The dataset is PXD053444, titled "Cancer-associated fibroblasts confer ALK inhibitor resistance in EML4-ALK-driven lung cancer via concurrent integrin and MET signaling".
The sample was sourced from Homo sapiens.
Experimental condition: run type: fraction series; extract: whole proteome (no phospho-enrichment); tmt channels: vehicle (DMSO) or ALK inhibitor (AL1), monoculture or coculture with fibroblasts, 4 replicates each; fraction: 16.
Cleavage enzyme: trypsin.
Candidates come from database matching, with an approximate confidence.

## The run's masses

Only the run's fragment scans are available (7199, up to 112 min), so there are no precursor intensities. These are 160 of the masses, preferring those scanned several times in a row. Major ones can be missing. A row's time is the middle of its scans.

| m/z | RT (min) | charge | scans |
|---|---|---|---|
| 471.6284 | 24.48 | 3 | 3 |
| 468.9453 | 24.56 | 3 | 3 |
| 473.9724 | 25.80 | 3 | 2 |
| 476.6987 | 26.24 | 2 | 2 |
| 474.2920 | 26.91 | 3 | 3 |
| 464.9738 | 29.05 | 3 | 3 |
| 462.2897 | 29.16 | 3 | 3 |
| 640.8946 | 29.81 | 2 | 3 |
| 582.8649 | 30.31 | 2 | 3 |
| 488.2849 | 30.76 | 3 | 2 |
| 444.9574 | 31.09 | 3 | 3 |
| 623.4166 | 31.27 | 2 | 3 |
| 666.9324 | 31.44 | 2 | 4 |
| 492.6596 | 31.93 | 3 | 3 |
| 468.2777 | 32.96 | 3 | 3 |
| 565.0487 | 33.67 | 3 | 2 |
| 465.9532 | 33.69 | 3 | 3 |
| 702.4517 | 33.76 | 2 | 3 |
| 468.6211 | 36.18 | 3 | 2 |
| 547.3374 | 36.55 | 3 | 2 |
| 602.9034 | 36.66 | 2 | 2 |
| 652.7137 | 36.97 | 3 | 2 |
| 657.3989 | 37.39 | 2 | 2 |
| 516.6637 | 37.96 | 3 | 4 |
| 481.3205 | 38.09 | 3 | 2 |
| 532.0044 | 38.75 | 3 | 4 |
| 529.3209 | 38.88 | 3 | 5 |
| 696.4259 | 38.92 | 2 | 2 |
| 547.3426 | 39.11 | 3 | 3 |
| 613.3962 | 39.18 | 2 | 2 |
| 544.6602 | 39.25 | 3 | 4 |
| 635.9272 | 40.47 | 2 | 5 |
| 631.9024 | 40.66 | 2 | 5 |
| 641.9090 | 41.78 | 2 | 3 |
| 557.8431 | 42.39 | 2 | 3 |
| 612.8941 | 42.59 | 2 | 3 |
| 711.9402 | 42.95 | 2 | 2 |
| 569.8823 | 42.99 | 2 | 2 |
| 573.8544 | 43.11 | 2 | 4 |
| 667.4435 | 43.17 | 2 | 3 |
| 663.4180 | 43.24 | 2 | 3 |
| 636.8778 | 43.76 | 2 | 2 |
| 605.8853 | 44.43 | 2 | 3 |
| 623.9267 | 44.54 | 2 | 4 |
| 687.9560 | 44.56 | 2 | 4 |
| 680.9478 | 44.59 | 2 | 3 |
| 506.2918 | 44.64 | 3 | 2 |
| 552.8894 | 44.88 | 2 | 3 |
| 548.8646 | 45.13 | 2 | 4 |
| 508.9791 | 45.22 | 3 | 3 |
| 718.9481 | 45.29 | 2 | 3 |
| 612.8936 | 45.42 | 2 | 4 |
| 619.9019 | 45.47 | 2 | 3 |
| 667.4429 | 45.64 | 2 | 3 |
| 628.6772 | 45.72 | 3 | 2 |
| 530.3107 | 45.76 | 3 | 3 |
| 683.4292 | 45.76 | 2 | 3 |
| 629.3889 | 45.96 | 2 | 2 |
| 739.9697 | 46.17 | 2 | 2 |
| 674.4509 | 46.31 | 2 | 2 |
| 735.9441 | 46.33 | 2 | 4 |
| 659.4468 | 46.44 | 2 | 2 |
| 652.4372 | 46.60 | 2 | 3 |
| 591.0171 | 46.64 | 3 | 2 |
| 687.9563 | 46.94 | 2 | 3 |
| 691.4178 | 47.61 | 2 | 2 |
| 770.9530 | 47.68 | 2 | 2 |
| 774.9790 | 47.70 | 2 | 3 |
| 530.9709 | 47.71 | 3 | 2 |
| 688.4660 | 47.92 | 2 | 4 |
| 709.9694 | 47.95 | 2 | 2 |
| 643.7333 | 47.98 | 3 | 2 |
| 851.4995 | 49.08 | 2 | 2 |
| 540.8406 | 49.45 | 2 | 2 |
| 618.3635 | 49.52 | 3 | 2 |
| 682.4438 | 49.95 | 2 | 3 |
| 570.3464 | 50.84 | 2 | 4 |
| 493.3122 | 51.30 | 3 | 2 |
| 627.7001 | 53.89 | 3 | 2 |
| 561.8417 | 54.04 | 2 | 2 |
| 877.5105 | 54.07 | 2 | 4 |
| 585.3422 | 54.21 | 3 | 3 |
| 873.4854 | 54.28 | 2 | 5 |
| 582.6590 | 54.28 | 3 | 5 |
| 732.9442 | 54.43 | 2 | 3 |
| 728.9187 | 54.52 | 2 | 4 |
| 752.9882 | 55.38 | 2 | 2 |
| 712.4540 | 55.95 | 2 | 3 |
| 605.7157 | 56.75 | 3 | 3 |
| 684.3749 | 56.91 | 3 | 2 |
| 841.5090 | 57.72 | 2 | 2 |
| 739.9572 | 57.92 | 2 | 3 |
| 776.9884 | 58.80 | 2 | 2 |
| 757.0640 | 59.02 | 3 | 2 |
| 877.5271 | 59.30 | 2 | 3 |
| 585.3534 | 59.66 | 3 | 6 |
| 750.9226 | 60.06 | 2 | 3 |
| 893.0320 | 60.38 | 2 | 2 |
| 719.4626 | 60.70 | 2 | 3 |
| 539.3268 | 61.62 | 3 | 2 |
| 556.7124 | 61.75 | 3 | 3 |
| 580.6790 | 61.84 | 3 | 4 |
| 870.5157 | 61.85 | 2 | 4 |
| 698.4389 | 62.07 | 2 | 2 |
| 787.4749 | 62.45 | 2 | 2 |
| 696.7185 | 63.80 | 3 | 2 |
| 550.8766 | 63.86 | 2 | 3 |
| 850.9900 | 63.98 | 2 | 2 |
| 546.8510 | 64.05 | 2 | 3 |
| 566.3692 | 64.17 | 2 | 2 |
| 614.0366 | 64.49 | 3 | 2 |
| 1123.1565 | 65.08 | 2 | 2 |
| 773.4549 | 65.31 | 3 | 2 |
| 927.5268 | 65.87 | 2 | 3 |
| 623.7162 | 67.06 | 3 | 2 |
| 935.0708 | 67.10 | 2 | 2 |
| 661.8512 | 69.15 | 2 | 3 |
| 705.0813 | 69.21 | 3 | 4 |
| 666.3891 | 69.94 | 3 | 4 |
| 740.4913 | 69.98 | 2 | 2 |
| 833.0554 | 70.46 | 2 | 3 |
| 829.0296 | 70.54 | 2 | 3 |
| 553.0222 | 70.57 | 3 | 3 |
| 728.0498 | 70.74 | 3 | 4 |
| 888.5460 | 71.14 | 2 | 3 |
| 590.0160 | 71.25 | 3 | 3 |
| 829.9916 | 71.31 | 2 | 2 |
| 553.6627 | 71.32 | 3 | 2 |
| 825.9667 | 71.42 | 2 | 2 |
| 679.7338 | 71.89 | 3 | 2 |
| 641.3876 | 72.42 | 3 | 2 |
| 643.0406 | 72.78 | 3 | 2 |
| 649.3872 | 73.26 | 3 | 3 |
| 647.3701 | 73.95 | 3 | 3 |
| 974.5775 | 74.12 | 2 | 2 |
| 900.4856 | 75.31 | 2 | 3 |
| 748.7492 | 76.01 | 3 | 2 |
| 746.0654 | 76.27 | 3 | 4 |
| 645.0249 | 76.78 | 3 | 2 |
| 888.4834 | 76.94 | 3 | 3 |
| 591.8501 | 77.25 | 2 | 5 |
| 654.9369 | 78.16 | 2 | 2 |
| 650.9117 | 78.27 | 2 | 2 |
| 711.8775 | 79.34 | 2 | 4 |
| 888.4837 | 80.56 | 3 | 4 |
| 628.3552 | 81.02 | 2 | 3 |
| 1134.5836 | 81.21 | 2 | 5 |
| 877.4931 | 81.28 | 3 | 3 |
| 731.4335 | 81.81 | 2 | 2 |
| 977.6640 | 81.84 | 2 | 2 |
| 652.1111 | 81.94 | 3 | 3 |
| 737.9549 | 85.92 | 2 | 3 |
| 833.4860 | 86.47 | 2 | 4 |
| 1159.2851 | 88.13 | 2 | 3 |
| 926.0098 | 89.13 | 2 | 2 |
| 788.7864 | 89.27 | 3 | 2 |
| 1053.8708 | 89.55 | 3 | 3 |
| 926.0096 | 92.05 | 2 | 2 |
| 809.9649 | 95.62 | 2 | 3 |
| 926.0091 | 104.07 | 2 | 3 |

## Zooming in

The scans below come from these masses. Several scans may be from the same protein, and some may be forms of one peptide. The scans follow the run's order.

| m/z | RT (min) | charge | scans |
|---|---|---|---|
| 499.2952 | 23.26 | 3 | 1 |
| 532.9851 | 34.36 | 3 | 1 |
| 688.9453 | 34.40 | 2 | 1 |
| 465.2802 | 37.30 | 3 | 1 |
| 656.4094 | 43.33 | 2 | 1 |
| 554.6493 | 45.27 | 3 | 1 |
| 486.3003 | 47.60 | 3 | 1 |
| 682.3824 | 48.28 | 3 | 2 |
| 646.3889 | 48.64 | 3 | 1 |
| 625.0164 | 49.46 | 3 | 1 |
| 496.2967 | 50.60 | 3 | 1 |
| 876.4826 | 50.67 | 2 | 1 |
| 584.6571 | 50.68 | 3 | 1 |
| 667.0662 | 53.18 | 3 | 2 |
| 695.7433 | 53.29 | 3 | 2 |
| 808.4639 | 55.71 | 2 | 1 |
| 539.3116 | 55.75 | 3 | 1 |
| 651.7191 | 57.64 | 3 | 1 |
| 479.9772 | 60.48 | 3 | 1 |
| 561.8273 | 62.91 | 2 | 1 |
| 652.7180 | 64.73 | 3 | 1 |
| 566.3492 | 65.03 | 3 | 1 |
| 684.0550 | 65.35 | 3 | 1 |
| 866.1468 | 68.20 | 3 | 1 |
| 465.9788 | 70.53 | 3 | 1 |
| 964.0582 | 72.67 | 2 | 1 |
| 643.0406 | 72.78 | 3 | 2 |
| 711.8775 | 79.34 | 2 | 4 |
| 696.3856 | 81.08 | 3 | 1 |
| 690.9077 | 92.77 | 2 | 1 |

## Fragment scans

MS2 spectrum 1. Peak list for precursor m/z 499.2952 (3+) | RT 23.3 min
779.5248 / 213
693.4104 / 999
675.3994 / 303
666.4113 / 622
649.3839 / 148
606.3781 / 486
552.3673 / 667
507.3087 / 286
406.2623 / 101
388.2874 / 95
Fragment ions:
- y2, 552.3673
- y3, 666.4113
- b1, 406.2623
- b2, 507.3087
- b3, 606.3781
- b4, 693.4104
- y3-NH3, 649.3839
- b4-H2O, 675.3994
Peptide matches:
- (+304.21)-TTVSHNTK(+304.21) (confidence 99%)

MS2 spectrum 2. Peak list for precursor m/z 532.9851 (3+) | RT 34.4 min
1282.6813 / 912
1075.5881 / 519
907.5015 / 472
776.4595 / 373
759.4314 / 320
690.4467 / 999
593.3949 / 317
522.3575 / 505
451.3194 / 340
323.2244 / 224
Fragment ions:
- y1, 451.3194
- y2, 522.3575
- y3, 593.3949
- y4, 690.4467
- b4, 776.4595
- b5, 907.5015
- b7, 1075.5881
- b4-NH3, 759.4314
Peptide matches:
- (+304.21)-RVSEMPAAK(+304.21) (confidence 99%)

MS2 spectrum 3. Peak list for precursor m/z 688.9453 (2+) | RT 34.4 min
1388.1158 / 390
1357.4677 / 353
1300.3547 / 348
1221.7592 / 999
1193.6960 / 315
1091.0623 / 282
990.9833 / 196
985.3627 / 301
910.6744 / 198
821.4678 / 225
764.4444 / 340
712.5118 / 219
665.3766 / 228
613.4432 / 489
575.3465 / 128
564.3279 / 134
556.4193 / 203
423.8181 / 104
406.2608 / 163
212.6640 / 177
Fragment ions: none made
Peptide matches: none found

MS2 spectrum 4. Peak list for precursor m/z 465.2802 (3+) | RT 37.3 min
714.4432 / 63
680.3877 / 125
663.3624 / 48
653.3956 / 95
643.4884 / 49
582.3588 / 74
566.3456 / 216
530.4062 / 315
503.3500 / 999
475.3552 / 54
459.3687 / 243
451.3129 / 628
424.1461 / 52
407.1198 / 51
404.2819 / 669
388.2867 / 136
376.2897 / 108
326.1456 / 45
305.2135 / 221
Fragment ions:
- y2, 566.3456
- y3, 680.3877
- b1, 404.2819
- b2, 503.3500
- b4, 714.4432
- y3-NH3, 663.3624
- a1, 376.2897
- a2, 475.3552
- int. PNN, 326.1456
- cleaved tag, 305.2135
Peptide matches:
- (+304.21)-VVPNNDK(+304.21) (confidence 99%)

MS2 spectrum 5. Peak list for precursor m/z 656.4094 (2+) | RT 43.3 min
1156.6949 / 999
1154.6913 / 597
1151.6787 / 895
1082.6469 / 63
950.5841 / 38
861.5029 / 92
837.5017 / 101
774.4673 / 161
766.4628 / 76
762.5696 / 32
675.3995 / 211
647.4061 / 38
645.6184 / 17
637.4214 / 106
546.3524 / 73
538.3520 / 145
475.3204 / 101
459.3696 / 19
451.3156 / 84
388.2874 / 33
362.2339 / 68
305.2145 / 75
Fragment ions:
- y1, 451.3156
- y2, 538.3520
- y3, 637.4214
- y4, 766.4628
- y5, 837.5017
- y6, 950.5841
- b1, 362.2339
- b2, 475.3204
- b3, 546.3524
- b4, 675.3995
- b5, 774.4673
- b6, 861.5029
- p-H2O++, 647.4061
- cleaved tag, 305.2145
Peptide matches:
- (+304.21)-GLAEVSK(+304.21) (confidence 99%)

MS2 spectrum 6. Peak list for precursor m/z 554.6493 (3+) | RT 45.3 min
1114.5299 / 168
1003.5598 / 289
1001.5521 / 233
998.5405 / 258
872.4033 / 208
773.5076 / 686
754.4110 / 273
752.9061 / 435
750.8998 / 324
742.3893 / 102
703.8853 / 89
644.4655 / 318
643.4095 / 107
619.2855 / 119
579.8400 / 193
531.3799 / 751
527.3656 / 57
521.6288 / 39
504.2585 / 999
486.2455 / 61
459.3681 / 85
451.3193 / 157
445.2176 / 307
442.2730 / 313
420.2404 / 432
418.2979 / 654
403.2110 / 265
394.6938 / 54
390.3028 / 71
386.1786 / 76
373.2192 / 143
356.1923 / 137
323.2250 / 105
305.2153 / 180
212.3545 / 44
Fragment ions:
- y3, 373.2192
- y4, 504.2585
- y5, 619.2855
- y7++, 445.2176
- b1, 418.2979
- b2, 531.3799
- b3, 644.4655
- b4, 773.5076
- b7++, 579.8400
- y3-NH3, 356.1923
- y4-H2O, 486.2455
- y7-NH3, 872.4033
- y9-NH3, 1114.5299
- a1, 390.3028
- int. NRD, 386.1786
- cleaved tag, 305.2153
Peptide matches:
- (+304.21)-LIIENRDMPRT (confidence 99%)

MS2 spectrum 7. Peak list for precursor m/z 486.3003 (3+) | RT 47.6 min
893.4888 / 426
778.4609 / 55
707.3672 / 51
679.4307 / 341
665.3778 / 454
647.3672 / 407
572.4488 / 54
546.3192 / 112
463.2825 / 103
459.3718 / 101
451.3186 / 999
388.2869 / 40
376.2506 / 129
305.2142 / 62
Fragment ions:
- y1, 451.3186
- y3, 679.4307
- b1, 376.2506
- b2, 463.2825
- b4, 665.3778
- b5, 778.4609
- b6, 893.4888
- b3-H2O, 546.3192
- b4-H2O, 647.3672
- cleaved tag, 305.2142
Peptide matches:
- (+304.21)-ASTTLDIK(+304.21) (confidence 99%)

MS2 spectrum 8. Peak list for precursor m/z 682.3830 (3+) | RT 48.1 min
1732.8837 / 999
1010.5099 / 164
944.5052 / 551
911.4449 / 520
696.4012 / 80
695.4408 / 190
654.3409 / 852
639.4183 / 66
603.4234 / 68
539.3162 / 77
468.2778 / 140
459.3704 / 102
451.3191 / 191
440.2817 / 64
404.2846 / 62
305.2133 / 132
Fragment ions:
- y1, 451.3191
- y3, 695.4408
- y9++, 696.4012
- b1, 468.2778
- b2, 539.3162
- b3, 654.3409
- b5, 911.4449
- b6, 1010.5099
- a1, 440.2817
- cleaved tag, 305.2133
Peptide matches:
- (+304.21)-YADQEVPRSPFK(+304.21) (confidence 99%)

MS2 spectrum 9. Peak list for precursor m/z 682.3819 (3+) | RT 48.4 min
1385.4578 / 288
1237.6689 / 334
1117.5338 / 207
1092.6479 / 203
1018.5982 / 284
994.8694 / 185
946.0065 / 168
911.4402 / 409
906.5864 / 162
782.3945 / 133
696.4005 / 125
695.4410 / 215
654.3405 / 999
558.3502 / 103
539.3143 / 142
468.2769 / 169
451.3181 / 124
Same precursor as scan 8 and at about the same time. Recurring here: scan 8's b1, b2, b3, b5, y1, y3 and y9++.
Fragment ions:
- y1, 451.3181
- y3, 695.4410
- y9++, 696.4005
- b1, 468.2769
- b2, 539.3143
- b3, 654.3405
- b4, 782.3945
- b5, 911.4402
- y6-NH3, 1018.5982
Peptide matches:
- (+304.21)-YADQEVPRSPFK(+304.21) (confidence 99%)

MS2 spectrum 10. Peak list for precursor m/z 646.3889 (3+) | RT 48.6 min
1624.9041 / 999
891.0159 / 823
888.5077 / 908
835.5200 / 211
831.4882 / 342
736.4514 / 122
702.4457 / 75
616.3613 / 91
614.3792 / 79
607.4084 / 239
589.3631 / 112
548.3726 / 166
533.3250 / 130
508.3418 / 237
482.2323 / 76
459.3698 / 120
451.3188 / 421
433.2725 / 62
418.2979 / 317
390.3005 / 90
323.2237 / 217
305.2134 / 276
Fragment ions:
- y1, 451.3188
- y2, 508.3418
- y3, 607.4084
- y4, 736.4514
- y5, 835.5200
- b1, 418.2979
- b3, 589.3631
- b4, 702.4457
- b5, 831.4882
- a1, 390.3005
- cleaved tag, 305.2134
Peptide matches:
- (+304.21)-LNGLENRVEVGK(+304.21) selected as M+1 (confidence 99%)

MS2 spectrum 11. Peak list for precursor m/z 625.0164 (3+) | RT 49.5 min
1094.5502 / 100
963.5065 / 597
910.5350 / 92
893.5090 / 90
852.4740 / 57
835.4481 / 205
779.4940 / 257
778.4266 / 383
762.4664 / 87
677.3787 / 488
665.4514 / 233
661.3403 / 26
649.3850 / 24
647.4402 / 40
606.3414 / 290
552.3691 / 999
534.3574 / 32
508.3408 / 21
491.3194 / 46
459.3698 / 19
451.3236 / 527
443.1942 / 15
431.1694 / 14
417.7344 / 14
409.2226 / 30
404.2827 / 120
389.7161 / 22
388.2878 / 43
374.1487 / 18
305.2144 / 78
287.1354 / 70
Fragment ions:
- y1, 451.3236
- y2, 552.3691
- y3, 665.4514
- y4, 779.4940
- y5, 910.5350
- b1, 404.2827
- b2, 491.3194
- b3, 606.3414
- b4, 677.3787
- b5, 778.4266
- b6, 835.4481
- b7, 963.5065
- b8, 1094.5502
- y2-H2O, 534.3574
- y3-H2O, 647.4402
- y4-NH3, 762.4664
- y5-NH3, 893.5090
- a4, 649.3850
- int. TGQ, 287.1354
- int. QMN, 374.1487
- int. GQMN, 431.1694
- cleaved tag, 305.2144
Peptide matches:
- (+304.21)-VSDATGQMNLTK(+304.21) (confidence 99%)

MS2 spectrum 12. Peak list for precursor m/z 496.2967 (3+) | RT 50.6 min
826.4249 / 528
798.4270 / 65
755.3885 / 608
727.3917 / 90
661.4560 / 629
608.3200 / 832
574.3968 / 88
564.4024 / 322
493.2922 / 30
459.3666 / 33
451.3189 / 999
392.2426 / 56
Fragment ions:
- y1, 451.3189
- y2, 564.4024
- y3, 661.4560
- b1, 392.2426
- b2, 493.2922
- b3, 608.3200
- b4, 755.3885
- b5, 826.4249
- a4, 727.3917
- a5, 798.4270
Peptide matches:
- (+304.21)-STDFAPIK(+304.21) (confidence 99%)

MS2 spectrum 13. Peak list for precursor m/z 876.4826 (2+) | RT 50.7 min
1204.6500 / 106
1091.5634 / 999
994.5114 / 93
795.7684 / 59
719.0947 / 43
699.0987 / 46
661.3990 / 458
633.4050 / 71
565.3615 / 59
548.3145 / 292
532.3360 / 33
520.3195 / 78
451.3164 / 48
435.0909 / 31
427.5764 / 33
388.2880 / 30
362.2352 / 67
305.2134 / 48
Fragment ions:
- y1, 451.3164
- y2, 565.3615
- y6, 994.5114
- y7, 1091.5634
- y8, 1204.6500
- b1, 362.2352
- b2, 548.3145
- b3, 661.3990
- a2, 520.3195
- a3, 633.4050
- cleaved tag, 305.2134
Peptide matches:
- (+304.21)-GWIPGNEENK(+304.21) (confidence 99%)

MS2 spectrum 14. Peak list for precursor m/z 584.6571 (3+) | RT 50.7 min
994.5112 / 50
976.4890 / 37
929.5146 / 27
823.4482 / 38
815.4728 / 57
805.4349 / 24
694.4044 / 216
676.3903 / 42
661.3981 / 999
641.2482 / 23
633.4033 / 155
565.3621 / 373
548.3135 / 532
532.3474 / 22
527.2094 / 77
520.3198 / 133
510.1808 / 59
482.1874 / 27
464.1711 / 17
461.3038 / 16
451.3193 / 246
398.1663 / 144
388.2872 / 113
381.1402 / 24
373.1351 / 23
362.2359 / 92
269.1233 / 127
The same neutral mass as scan 13, at another charge and at about the same time. Shared peaks include that scan's b1, b2, b3, y1, y2 and y6.
Fragment ions:
- y1, 451.3193
- y2, 565.3621
- y3, 694.4044
- y4, 823.4482
- y6, 994.5112
- b1, 362.2359
- b2, 548.3135
- b3, 661.3981
- b5, 815.4728
- b6, 929.5146
- y3-H2O, 676.3903
- y4-H2O, 805.4349
- a2, 520.3198
- a3, 633.4033
- int. PGN, 269.1233
- int. NEE, 373.1351
- int. PGNE, 398.1663
- int. PGNEE, 527.2094
- int. PGNEEN, 641.2482
Peptide matches:
- (+304.21)-GWIPGNEENK(+304.21) (confidence 99%)

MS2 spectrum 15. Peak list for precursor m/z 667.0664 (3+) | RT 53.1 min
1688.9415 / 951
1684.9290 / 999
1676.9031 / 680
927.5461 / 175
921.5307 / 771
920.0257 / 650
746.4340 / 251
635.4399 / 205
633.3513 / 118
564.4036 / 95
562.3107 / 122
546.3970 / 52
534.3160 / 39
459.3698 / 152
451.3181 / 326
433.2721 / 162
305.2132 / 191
Fragment ions:
- y1, 451.3181
- y2, 564.4036
- y3, 635.4399
- y5, 927.5461
- b1, 433.2721
- b2, 562.3107
- b3, 633.3513
- b4, 746.4340
- a2, 534.3160
- cleaved tag, 305.2132
Peptide matches:
- (+304.21)-QEALVARYEALK(+304.21) (confidence 99%)

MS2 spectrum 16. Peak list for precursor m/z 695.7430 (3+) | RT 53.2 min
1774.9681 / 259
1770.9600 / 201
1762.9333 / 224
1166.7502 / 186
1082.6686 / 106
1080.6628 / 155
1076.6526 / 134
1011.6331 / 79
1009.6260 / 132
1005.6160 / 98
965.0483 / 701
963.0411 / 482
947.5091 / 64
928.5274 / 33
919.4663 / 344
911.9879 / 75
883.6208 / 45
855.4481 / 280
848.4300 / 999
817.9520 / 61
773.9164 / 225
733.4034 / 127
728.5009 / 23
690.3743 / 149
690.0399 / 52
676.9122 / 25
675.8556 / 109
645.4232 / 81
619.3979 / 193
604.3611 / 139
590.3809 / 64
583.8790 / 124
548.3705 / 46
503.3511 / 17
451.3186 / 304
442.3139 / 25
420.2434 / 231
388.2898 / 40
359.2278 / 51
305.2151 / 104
Fragment ions:
- y1, 451.3186
- y2, 883.6208
- y2++, 442.3139
- y4, 1166.7502
- y4++, 583.8790
- y5++, 619.3979
- y6++, 676.9122
- b1, 420.2434
- b3, 604.3611
- b4, 733.4034
- b5, 848.4300
- b6, 919.4663
- b9++, 817.9520
- cleaved tag, 305.2151
Peptide matches:
- (+304.21)-DLAEDAPWK(+304.21)K(+304.21) (confidence 99%)

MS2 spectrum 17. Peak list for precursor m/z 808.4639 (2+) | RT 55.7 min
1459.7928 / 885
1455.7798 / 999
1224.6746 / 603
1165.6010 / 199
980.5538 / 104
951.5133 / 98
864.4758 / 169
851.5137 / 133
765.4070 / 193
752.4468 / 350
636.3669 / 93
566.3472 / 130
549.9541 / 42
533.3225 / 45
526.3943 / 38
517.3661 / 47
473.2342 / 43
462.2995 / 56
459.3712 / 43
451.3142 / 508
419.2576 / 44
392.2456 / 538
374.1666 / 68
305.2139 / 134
Fragment ions:
- y1, 451.3142
- y2, 566.3472
- y4, 752.4468
- y5, 851.5137
- y6, 980.5538
- y8, 1224.6746
- b1, 392.2456
- b3, 636.3669
- b4, 765.4070
- b5, 864.4758
- b6, 951.5133
- b8, 1165.6010
- cleaved tag, 305.2139
Peptide matches:
- (+304.21)-SPFEVSVDK(+304.21) (confidence 99%)

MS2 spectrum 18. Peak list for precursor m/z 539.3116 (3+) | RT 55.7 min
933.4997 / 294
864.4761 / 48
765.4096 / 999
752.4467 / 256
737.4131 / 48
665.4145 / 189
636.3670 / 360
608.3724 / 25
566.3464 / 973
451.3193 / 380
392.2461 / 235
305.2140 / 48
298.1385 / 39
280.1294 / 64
The same neutral mass as scan 17, at another charge and at about the same time. Shared peaks include that scan's b1, b3, b4, b5, y1, y2 and y4.
Fragment ions:
- y1, 451.3193
- y2, 566.3464
- y3, 665.4145
- y4, 752.4467
- b1, 392.2461
- b3, 636.3670
- b4, 765.4096
- b5, 864.4761
- b6-H2O, 933.4997
- a3, 608.3724
- a4, 737.4131
- cleaved tag, 305.2140
Peptide matches:
- (+304.21)-SPFEVSVDK(+304.21) (confidence 99%)

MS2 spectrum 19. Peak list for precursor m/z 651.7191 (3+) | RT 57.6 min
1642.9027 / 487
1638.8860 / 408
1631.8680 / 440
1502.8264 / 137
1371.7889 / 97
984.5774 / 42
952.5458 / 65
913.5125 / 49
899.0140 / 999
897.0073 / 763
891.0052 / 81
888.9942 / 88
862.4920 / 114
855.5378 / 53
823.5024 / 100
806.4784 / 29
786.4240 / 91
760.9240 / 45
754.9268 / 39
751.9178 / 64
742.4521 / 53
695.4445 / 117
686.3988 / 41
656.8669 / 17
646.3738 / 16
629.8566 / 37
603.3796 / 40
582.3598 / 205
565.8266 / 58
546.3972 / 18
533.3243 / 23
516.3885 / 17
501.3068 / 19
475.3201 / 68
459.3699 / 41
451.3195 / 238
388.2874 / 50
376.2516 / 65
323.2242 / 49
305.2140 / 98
Fragment ions:
- y1, 451.3195
- y2, 582.3598
- y3, 695.4445
- y4, 823.5024
- y5, 952.5458
- b1, 376.2516
- b2, 475.3201
- b3, 603.3796
- b6++, 501.3068
- b7++, 565.8266
- b8++, 629.8566
- b9, 1371.7889
- b9++, 686.3988
- b10, 1502.8264
- b10++, 751.9178
- y4-NH3, 806.4784
- b4-NH3, 742.4521
- b5-NH3, 855.5378
- b6-NH3, 984.5774
- cleaved tag, 305.2140
Peptide matches:
- (+304.21)-AVQRLEEQLMK(+304.21) (confidence 99%)

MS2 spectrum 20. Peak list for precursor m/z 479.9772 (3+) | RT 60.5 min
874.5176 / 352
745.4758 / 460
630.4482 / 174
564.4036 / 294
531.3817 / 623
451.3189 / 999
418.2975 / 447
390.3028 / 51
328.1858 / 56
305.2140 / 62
Fragment ions:
- y1, 451.3189
- y2, 564.4036
- b1, 418.2975
- b2, 531.3817
- b3, 630.4482
- b4, 745.4758
- b5, 874.5176
- a1, 390.3028
- int. IVD, 328.1858
- cleaved tag, 305.2140
Peptide matches:
- (+304.21)-IIVDELK(+304.21) (confidence 99%)

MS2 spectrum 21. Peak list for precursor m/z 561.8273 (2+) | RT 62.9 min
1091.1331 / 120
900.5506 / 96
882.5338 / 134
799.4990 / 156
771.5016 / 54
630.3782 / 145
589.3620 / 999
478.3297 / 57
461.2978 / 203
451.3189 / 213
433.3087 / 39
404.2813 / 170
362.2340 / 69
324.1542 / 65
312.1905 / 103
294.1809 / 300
Fragment ions:
- y3, 324.1542
- b1, 362.2340
- b2, 461.2978
- b3, 589.3620
- b5, 799.4990
- b6, 900.5506
- b6-H2O, 882.5338
- a2, 433.3087
- a5, 771.5016
- int. PLT-H2O, 294.1809
- int. PLT, 312.1905
Peptide matches:
- (+304.21)-GVQPLTFG (confidence 99%)

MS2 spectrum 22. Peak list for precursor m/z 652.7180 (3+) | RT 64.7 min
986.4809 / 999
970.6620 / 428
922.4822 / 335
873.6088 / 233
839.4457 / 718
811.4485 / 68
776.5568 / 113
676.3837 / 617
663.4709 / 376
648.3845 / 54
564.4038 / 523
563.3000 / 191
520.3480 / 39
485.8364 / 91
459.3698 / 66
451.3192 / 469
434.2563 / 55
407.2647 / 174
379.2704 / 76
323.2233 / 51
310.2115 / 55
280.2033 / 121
Fragment ions:
- y1, 451.3192
- y2, 564.4038
- y3, 663.4709
- y4, 776.5568
- y5, 873.6088
- y6, 970.6620
- y6++, 485.8364
- b1, 434.2563
- b2, 563.3000
- b3, 676.3837
- b4, 839.4457
- b5, 986.4809
- b5-CH4SO, 922.4822
- a3, 648.3845
- a4, 811.4485
- int. PLV, 310.2115
- int. PPLV, 407.2647
- int. PPLVI, 520.3480
Peptide matches:
- (+304.21)-EELYM(+15.99)PPLVIK(+304.21) (confidence 99%)

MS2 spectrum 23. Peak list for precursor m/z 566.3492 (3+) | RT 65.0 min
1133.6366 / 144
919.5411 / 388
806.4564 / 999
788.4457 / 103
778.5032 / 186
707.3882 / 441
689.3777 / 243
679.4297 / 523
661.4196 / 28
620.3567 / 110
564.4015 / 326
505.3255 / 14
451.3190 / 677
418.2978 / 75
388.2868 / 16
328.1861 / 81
Fragment ions:
- y1, 451.3190
- y2, 564.4015
- y3, 679.4297
- y4, 778.5032
- b1, 418.2978
- b2, 505.3255
- b3, 620.3567
- b4, 707.3882
- b5, 806.4564
- b6, 919.5411
- b8, 1133.6366
- y3-H2O, 661.4196
- b4-H2O, 689.3777
- b5-H2O, 788.4457
- int. LVD, 328.1861
Peptide matches:
- (+304.21)-ISDSVLVDIK(+304.21) (confidence 99%)

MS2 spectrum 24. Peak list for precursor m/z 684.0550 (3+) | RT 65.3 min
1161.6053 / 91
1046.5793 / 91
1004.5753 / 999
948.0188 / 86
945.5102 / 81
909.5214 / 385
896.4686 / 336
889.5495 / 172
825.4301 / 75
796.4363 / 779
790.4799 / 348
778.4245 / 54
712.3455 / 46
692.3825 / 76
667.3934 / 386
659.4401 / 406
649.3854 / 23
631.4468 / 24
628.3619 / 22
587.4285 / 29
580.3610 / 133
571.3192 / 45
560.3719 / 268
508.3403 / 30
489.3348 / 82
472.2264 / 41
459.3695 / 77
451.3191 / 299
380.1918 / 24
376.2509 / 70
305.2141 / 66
Fragment ions:
- y1, 451.3191
- y2, 580.3610
- y3, 667.3934
- y4, 796.4363
- y5, 909.5214
- y6, 1046.5793
- y7, 1161.6053
- b1, 376.2509
- b2, 489.3348
- b3, 560.3719
- b4, 659.4401
- b5, 790.4799
- b6, 889.5495
- b7, 1004.5753
- b8++, 571.3192
- b10++, 692.3825
- y3-H2O, 649.3854
- y4-H2O, 778.4245
- a4, 631.4468
- int. HLE, 380.1918
- cleaved tag, 305.2141
Peptide matches:
- (+304.21)-ALAVMVDHLESEK(+304.21) (confidence 99%)

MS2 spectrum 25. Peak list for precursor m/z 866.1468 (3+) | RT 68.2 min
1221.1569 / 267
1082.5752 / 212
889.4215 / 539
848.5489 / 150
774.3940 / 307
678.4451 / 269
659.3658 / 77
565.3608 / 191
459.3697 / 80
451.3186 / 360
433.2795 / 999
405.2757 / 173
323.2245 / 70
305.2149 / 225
Fragment ions:
- y1, 451.3186
- y2, 565.3608
- y3, 678.4451
- y5, 848.5489
- y16++, 1082.5752
- b3, 659.3658
- b4, 774.3940
- b5, 889.4215
- a1, 405.2757
- cleaved tag, 305.2149
Peptide matches:
- (+304.21)-QPEDDLFDRLNTGILNK(+304.21) (confidence 99%)

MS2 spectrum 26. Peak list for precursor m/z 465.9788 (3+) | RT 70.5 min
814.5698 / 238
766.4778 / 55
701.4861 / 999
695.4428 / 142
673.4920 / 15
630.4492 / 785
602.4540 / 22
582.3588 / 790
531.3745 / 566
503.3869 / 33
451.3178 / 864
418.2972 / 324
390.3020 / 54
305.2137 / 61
Fragment ions:
- y1, 451.3178
- y2, 582.3588
- y3, 695.4428
- y4, 766.4778
- b1, 418.2972
- b3, 630.4492
- b4, 701.4861
- b5, 814.5698
- a1, 390.3020
- a2, 503.3869
- a3, 602.4540
- a4, 673.4920
- cleaved tag, 305.2137
Peptide matches:
- (+304.21)-LIVALMK(+304.21) (confidence 90%)
- (+304.21)-ILVAIMK(+304.21) (confidence 5%)

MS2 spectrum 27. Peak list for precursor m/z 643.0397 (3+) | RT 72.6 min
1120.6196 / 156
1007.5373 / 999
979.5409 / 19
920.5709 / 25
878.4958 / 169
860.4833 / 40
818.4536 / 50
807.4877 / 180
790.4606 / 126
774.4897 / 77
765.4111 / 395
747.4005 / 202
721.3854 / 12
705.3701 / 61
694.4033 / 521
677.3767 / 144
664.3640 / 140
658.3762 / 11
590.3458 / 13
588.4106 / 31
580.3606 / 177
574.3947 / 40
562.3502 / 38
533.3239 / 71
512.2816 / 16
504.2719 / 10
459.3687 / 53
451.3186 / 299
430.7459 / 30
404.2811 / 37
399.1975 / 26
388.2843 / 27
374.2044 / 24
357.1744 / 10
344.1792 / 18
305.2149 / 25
Fragment ions:
- y1, 451.3186
- y2, 580.3606
- y3, 694.4033
- y4, 807.4877
- y5, 920.5709
- b1, 404.2811
- b2, 533.3239
- b3, 664.3640
- b4, 765.4111
- b5, 878.4958
- b6, 1007.5373
- b7, 1120.6196
- y2-H2O, 562.3502
- y3-NH3, 677.3767
- y4-NH3, 790.4606
- b4-H2O, 747.4005
- b5-H2O, 860.4833
- a6, 979.5409
- int. TLE, 344.1792
- int. LNE, 357.1744
- cleaved tag, 305.2149
Peptide matches:
- (+304.21)-VEMTLEILNEK(+304.21) (confidence 99%)

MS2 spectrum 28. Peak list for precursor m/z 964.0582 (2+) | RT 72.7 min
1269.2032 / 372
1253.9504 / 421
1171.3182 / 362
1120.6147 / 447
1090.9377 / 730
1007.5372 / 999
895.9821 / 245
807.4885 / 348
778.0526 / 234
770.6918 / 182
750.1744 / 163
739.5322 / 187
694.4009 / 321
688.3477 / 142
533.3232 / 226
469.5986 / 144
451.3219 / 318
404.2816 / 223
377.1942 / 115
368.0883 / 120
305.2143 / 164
Same neutral mass as scan 27, in a different charge state and at about the same time. Shared peaks include scan 27's b1, b2, b6, b7, y1, y3 and y4.
Fragment ions:
- y1, 451.3219
- y3, 694.4009
- y4, 807.4885
- b1, 404.2816
- b2, 533.3232
- b6, 1007.5372
- b7, 1120.6147
- cleaved tag, 305.2143
Peptide matches:
- (+304.21)-VEMTLEILNEK(+304.21) (confidence 99%)

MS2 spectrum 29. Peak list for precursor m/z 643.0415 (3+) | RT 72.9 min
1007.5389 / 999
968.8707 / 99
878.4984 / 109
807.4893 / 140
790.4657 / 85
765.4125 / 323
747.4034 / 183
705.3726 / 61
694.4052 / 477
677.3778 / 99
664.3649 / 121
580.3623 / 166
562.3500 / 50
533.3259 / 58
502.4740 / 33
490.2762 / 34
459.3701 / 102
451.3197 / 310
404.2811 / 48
The same neutral mass as scan 28, in a different charge state and at about the same time. The peaks in common include that scan's b1, b2, b6, y1, y3 and y4.
Fragment ions:
- y1, 451.3197
- y2, 580.3623
- y3, 694.4052
- y4, 807.4893
- b1, 404.2811
- b2, 533.3259
- b3, 664.3649
- b4, 765.4125
- b5, 878.4984
- b6, 1007.5389
- y2-H2O, 562.3500
- y3-NH3, 677.3778
- y4-NH3, 790.4657
- b4-H2O, 747.4034
Peptide matches:
- (+304.21)-VEMTLEILNEK(+304.21) (confidence 99%)

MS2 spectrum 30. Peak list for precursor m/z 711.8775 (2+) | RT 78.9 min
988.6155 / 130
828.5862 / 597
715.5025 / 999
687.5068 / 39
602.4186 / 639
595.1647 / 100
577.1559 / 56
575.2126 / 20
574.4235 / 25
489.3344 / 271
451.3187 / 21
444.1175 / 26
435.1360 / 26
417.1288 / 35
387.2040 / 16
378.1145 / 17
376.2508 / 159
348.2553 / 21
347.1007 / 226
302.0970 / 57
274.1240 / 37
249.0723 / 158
Fragment ions:
- y2, 249.0723
- y3, 378.1145
- y4, 435.1360
- y5, 595.1647
- b1, 376.2508
- b2, 489.3344
- b3, 602.4186
- b4, 715.5025
- b5, 828.5862
- b6, 988.6155
- y4-H2O, 417.1288
- y5-H2O, 577.1559
- a1, 348.2553
- a3, 574.4235
- a4, 687.5068
- int. LC(+57.02), 274.1240
- int. GED, 302.0970
- int. C(+57.02)GE, 347.1007
- int. LLC(+57.02), 387.2040
Peptide matches:
- (+304.21)-ALLLLC(+57.02)GEDD (confidence 99%)

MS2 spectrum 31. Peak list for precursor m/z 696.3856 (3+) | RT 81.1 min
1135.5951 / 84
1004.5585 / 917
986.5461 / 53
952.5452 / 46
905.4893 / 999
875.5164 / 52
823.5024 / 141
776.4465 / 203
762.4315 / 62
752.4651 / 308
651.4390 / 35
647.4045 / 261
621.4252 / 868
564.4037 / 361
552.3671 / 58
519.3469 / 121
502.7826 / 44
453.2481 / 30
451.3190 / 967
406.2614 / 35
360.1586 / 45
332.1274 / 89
Fragment ions:
- y1, 451.3190
- y2, 564.4037
- y3, 621.4252
- y4, 752.4651
- y5, 823.5024
- y6, 952.5452
- b1, 406.2614
- b2, 519.3469
- b3, 647.4045
- b4, 776.4465
- b5, 905.4893
- b6, 1004.5585
- b7, 1135.5951
- b6-H2O, 986.5461
- int. MEA, 332.1274
- int. EVM, 360.1586
Peptide matches:
- (+304.21)-TLQEEVMEAMGIK(+304.21) (confidence 99%)

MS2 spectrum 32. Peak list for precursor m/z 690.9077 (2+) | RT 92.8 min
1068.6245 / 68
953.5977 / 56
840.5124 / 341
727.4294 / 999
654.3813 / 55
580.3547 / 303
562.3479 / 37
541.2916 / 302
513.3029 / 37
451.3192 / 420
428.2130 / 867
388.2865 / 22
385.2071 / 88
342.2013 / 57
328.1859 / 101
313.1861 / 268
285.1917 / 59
Fragment ions: none made
Peptide matches: unidentified

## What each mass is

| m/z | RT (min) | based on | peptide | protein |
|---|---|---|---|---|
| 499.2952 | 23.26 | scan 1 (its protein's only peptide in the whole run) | (+304.21)-TTVSHNTK(+304.21) | CYB5R1 (rests on one peptide) |
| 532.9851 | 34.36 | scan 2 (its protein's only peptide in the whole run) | (+304.21)-RVSEMPAAK(+304.21) | GTF2F1 (rests on one peptide) |
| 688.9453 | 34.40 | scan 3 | unknown | - |
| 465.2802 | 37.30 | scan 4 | (+304.21)-VVPNNDK(+304.21) | FLNC |
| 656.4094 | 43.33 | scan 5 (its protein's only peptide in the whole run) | (+304.21)-GLAEVSK(+304.21) | SCPEP1 (rests on one peptide) |
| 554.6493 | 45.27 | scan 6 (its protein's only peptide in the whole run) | (+304.21)-LIIENRDMPRT | LYRM4 (rests on one peptide) |
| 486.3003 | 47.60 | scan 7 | (+304.21)-ASTTLDIK(+304.21) | MAP1B |
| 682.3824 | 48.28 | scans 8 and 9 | (+304.21)-YADQEVPRSPFK(+304.21) | FLNC |
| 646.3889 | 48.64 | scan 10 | (+304.21)-LNGLENRVEVGK(+304.21) selected as M+1 | FLNB |
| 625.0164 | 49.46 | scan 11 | (+304.21)-VSDATGQMNLTK(+304.21) | CAPG |
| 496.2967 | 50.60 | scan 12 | (+304.21)-STDFAPIK(+304.21) | MAP1B |
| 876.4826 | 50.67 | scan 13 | (+304.21)-GWIPGNEENK(+304.21) | MYOF |
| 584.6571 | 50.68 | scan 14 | (+304.21)-GWIPGNEENK(+304.21) | MYOF |
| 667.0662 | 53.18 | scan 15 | (+304.21)-QEALVARYEALK(+304.21) | SPTAN1 |
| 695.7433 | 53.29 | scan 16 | (+304.21)-DLAEDAPWK(+304.21)K(+304.21) | FLNC (or a close relative) |
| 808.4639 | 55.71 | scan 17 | (+304.21)-SPFEVSVDK(+304.21) | FLNB |
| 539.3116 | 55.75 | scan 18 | (+304.21)-SPFEVSVDK(+304.21) | FLNB |
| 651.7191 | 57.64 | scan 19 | (+304.21)-AVQRLEEQLMK(+304.21) | TOP1 |
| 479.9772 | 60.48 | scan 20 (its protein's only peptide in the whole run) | (+304.21)-IIVDELK(+304.21) | RACK1 (rests on one peptide) |
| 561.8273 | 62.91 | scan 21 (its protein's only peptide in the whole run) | (+304.21)-GVQPLTFG | COA7 (rests on one peptide) |
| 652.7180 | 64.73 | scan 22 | (+304.21)-EELYM(+15.99)PPLVIK(+304.21) | MYOF |
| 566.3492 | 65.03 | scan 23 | (+304.21)-ISDSVLVDIK(+304.21) | CCT5 |
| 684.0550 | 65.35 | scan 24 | (+304.21)-ALAVMVDHLESEK(+304.21) | CKAP5 |
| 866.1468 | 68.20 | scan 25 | (+304.21)-QPEDDLFDRLNTGILNK(+304.21) | TOP1 |
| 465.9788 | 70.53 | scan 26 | (+304.21)-LIVALMK(+304.21) | ANXA5 (or a close relative) |
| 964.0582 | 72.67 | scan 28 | (+304.21)-VEMTLEILNEK(+304.21) | MYOF |
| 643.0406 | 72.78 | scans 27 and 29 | (+304.21)-VEMTLEILNEK(+304.21) | MYOF |
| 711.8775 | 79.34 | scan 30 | (+304.21)-ALLLLC(+57.02)GEDD | ANXA5 |
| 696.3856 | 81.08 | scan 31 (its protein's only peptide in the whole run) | (+304.21)-TLQEEVMEAMGIK(+304.21) | MRPL24 (rests on one peptide) |
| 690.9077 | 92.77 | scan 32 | unknown | - |

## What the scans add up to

- Scans 4, 8, 9 and 16: 3 peptides of Filamin-C (FLNC, Q14315). These scans cover residues 27-36, 326-332 and 1519-1530 of its 2725 residues. 1 of the peptides could also come from a close relative.
- Scans 7 and 12: 2 peptides of Microtubule-associated protein 1B (MAP1B, P46821). These scans cover residues 1233-1240 and 1462-1469 of its 2468 residues.
- Scans 10, 17 and 18: 2 peptides of Filamin-B (FLNB, O75369). These scans cover residues 341-349 and 949-960 of its 2602 residues.
- Scans 13, 14, 22, 27, 28 and 29: 3 peptides of Myoferlin (MYOF, Q9NZM1). These scans cover residues 1366-1376, 1819-1828 and 1966-1976 of its 2061 residues.
- Scans 19 and 25: 2 peptides of DNA topoisomerase 1 (TOP1, P11387). These scans cover residues 559-575 and 690-700 of its 765 residues.
- Scans 26 and 30: 2 peptides of Annexin A5 (ANXA5, P08758). These scans cover residues 80-86 and 311-320 of its 320 residues. 1 of the peptides could also come from a close relative.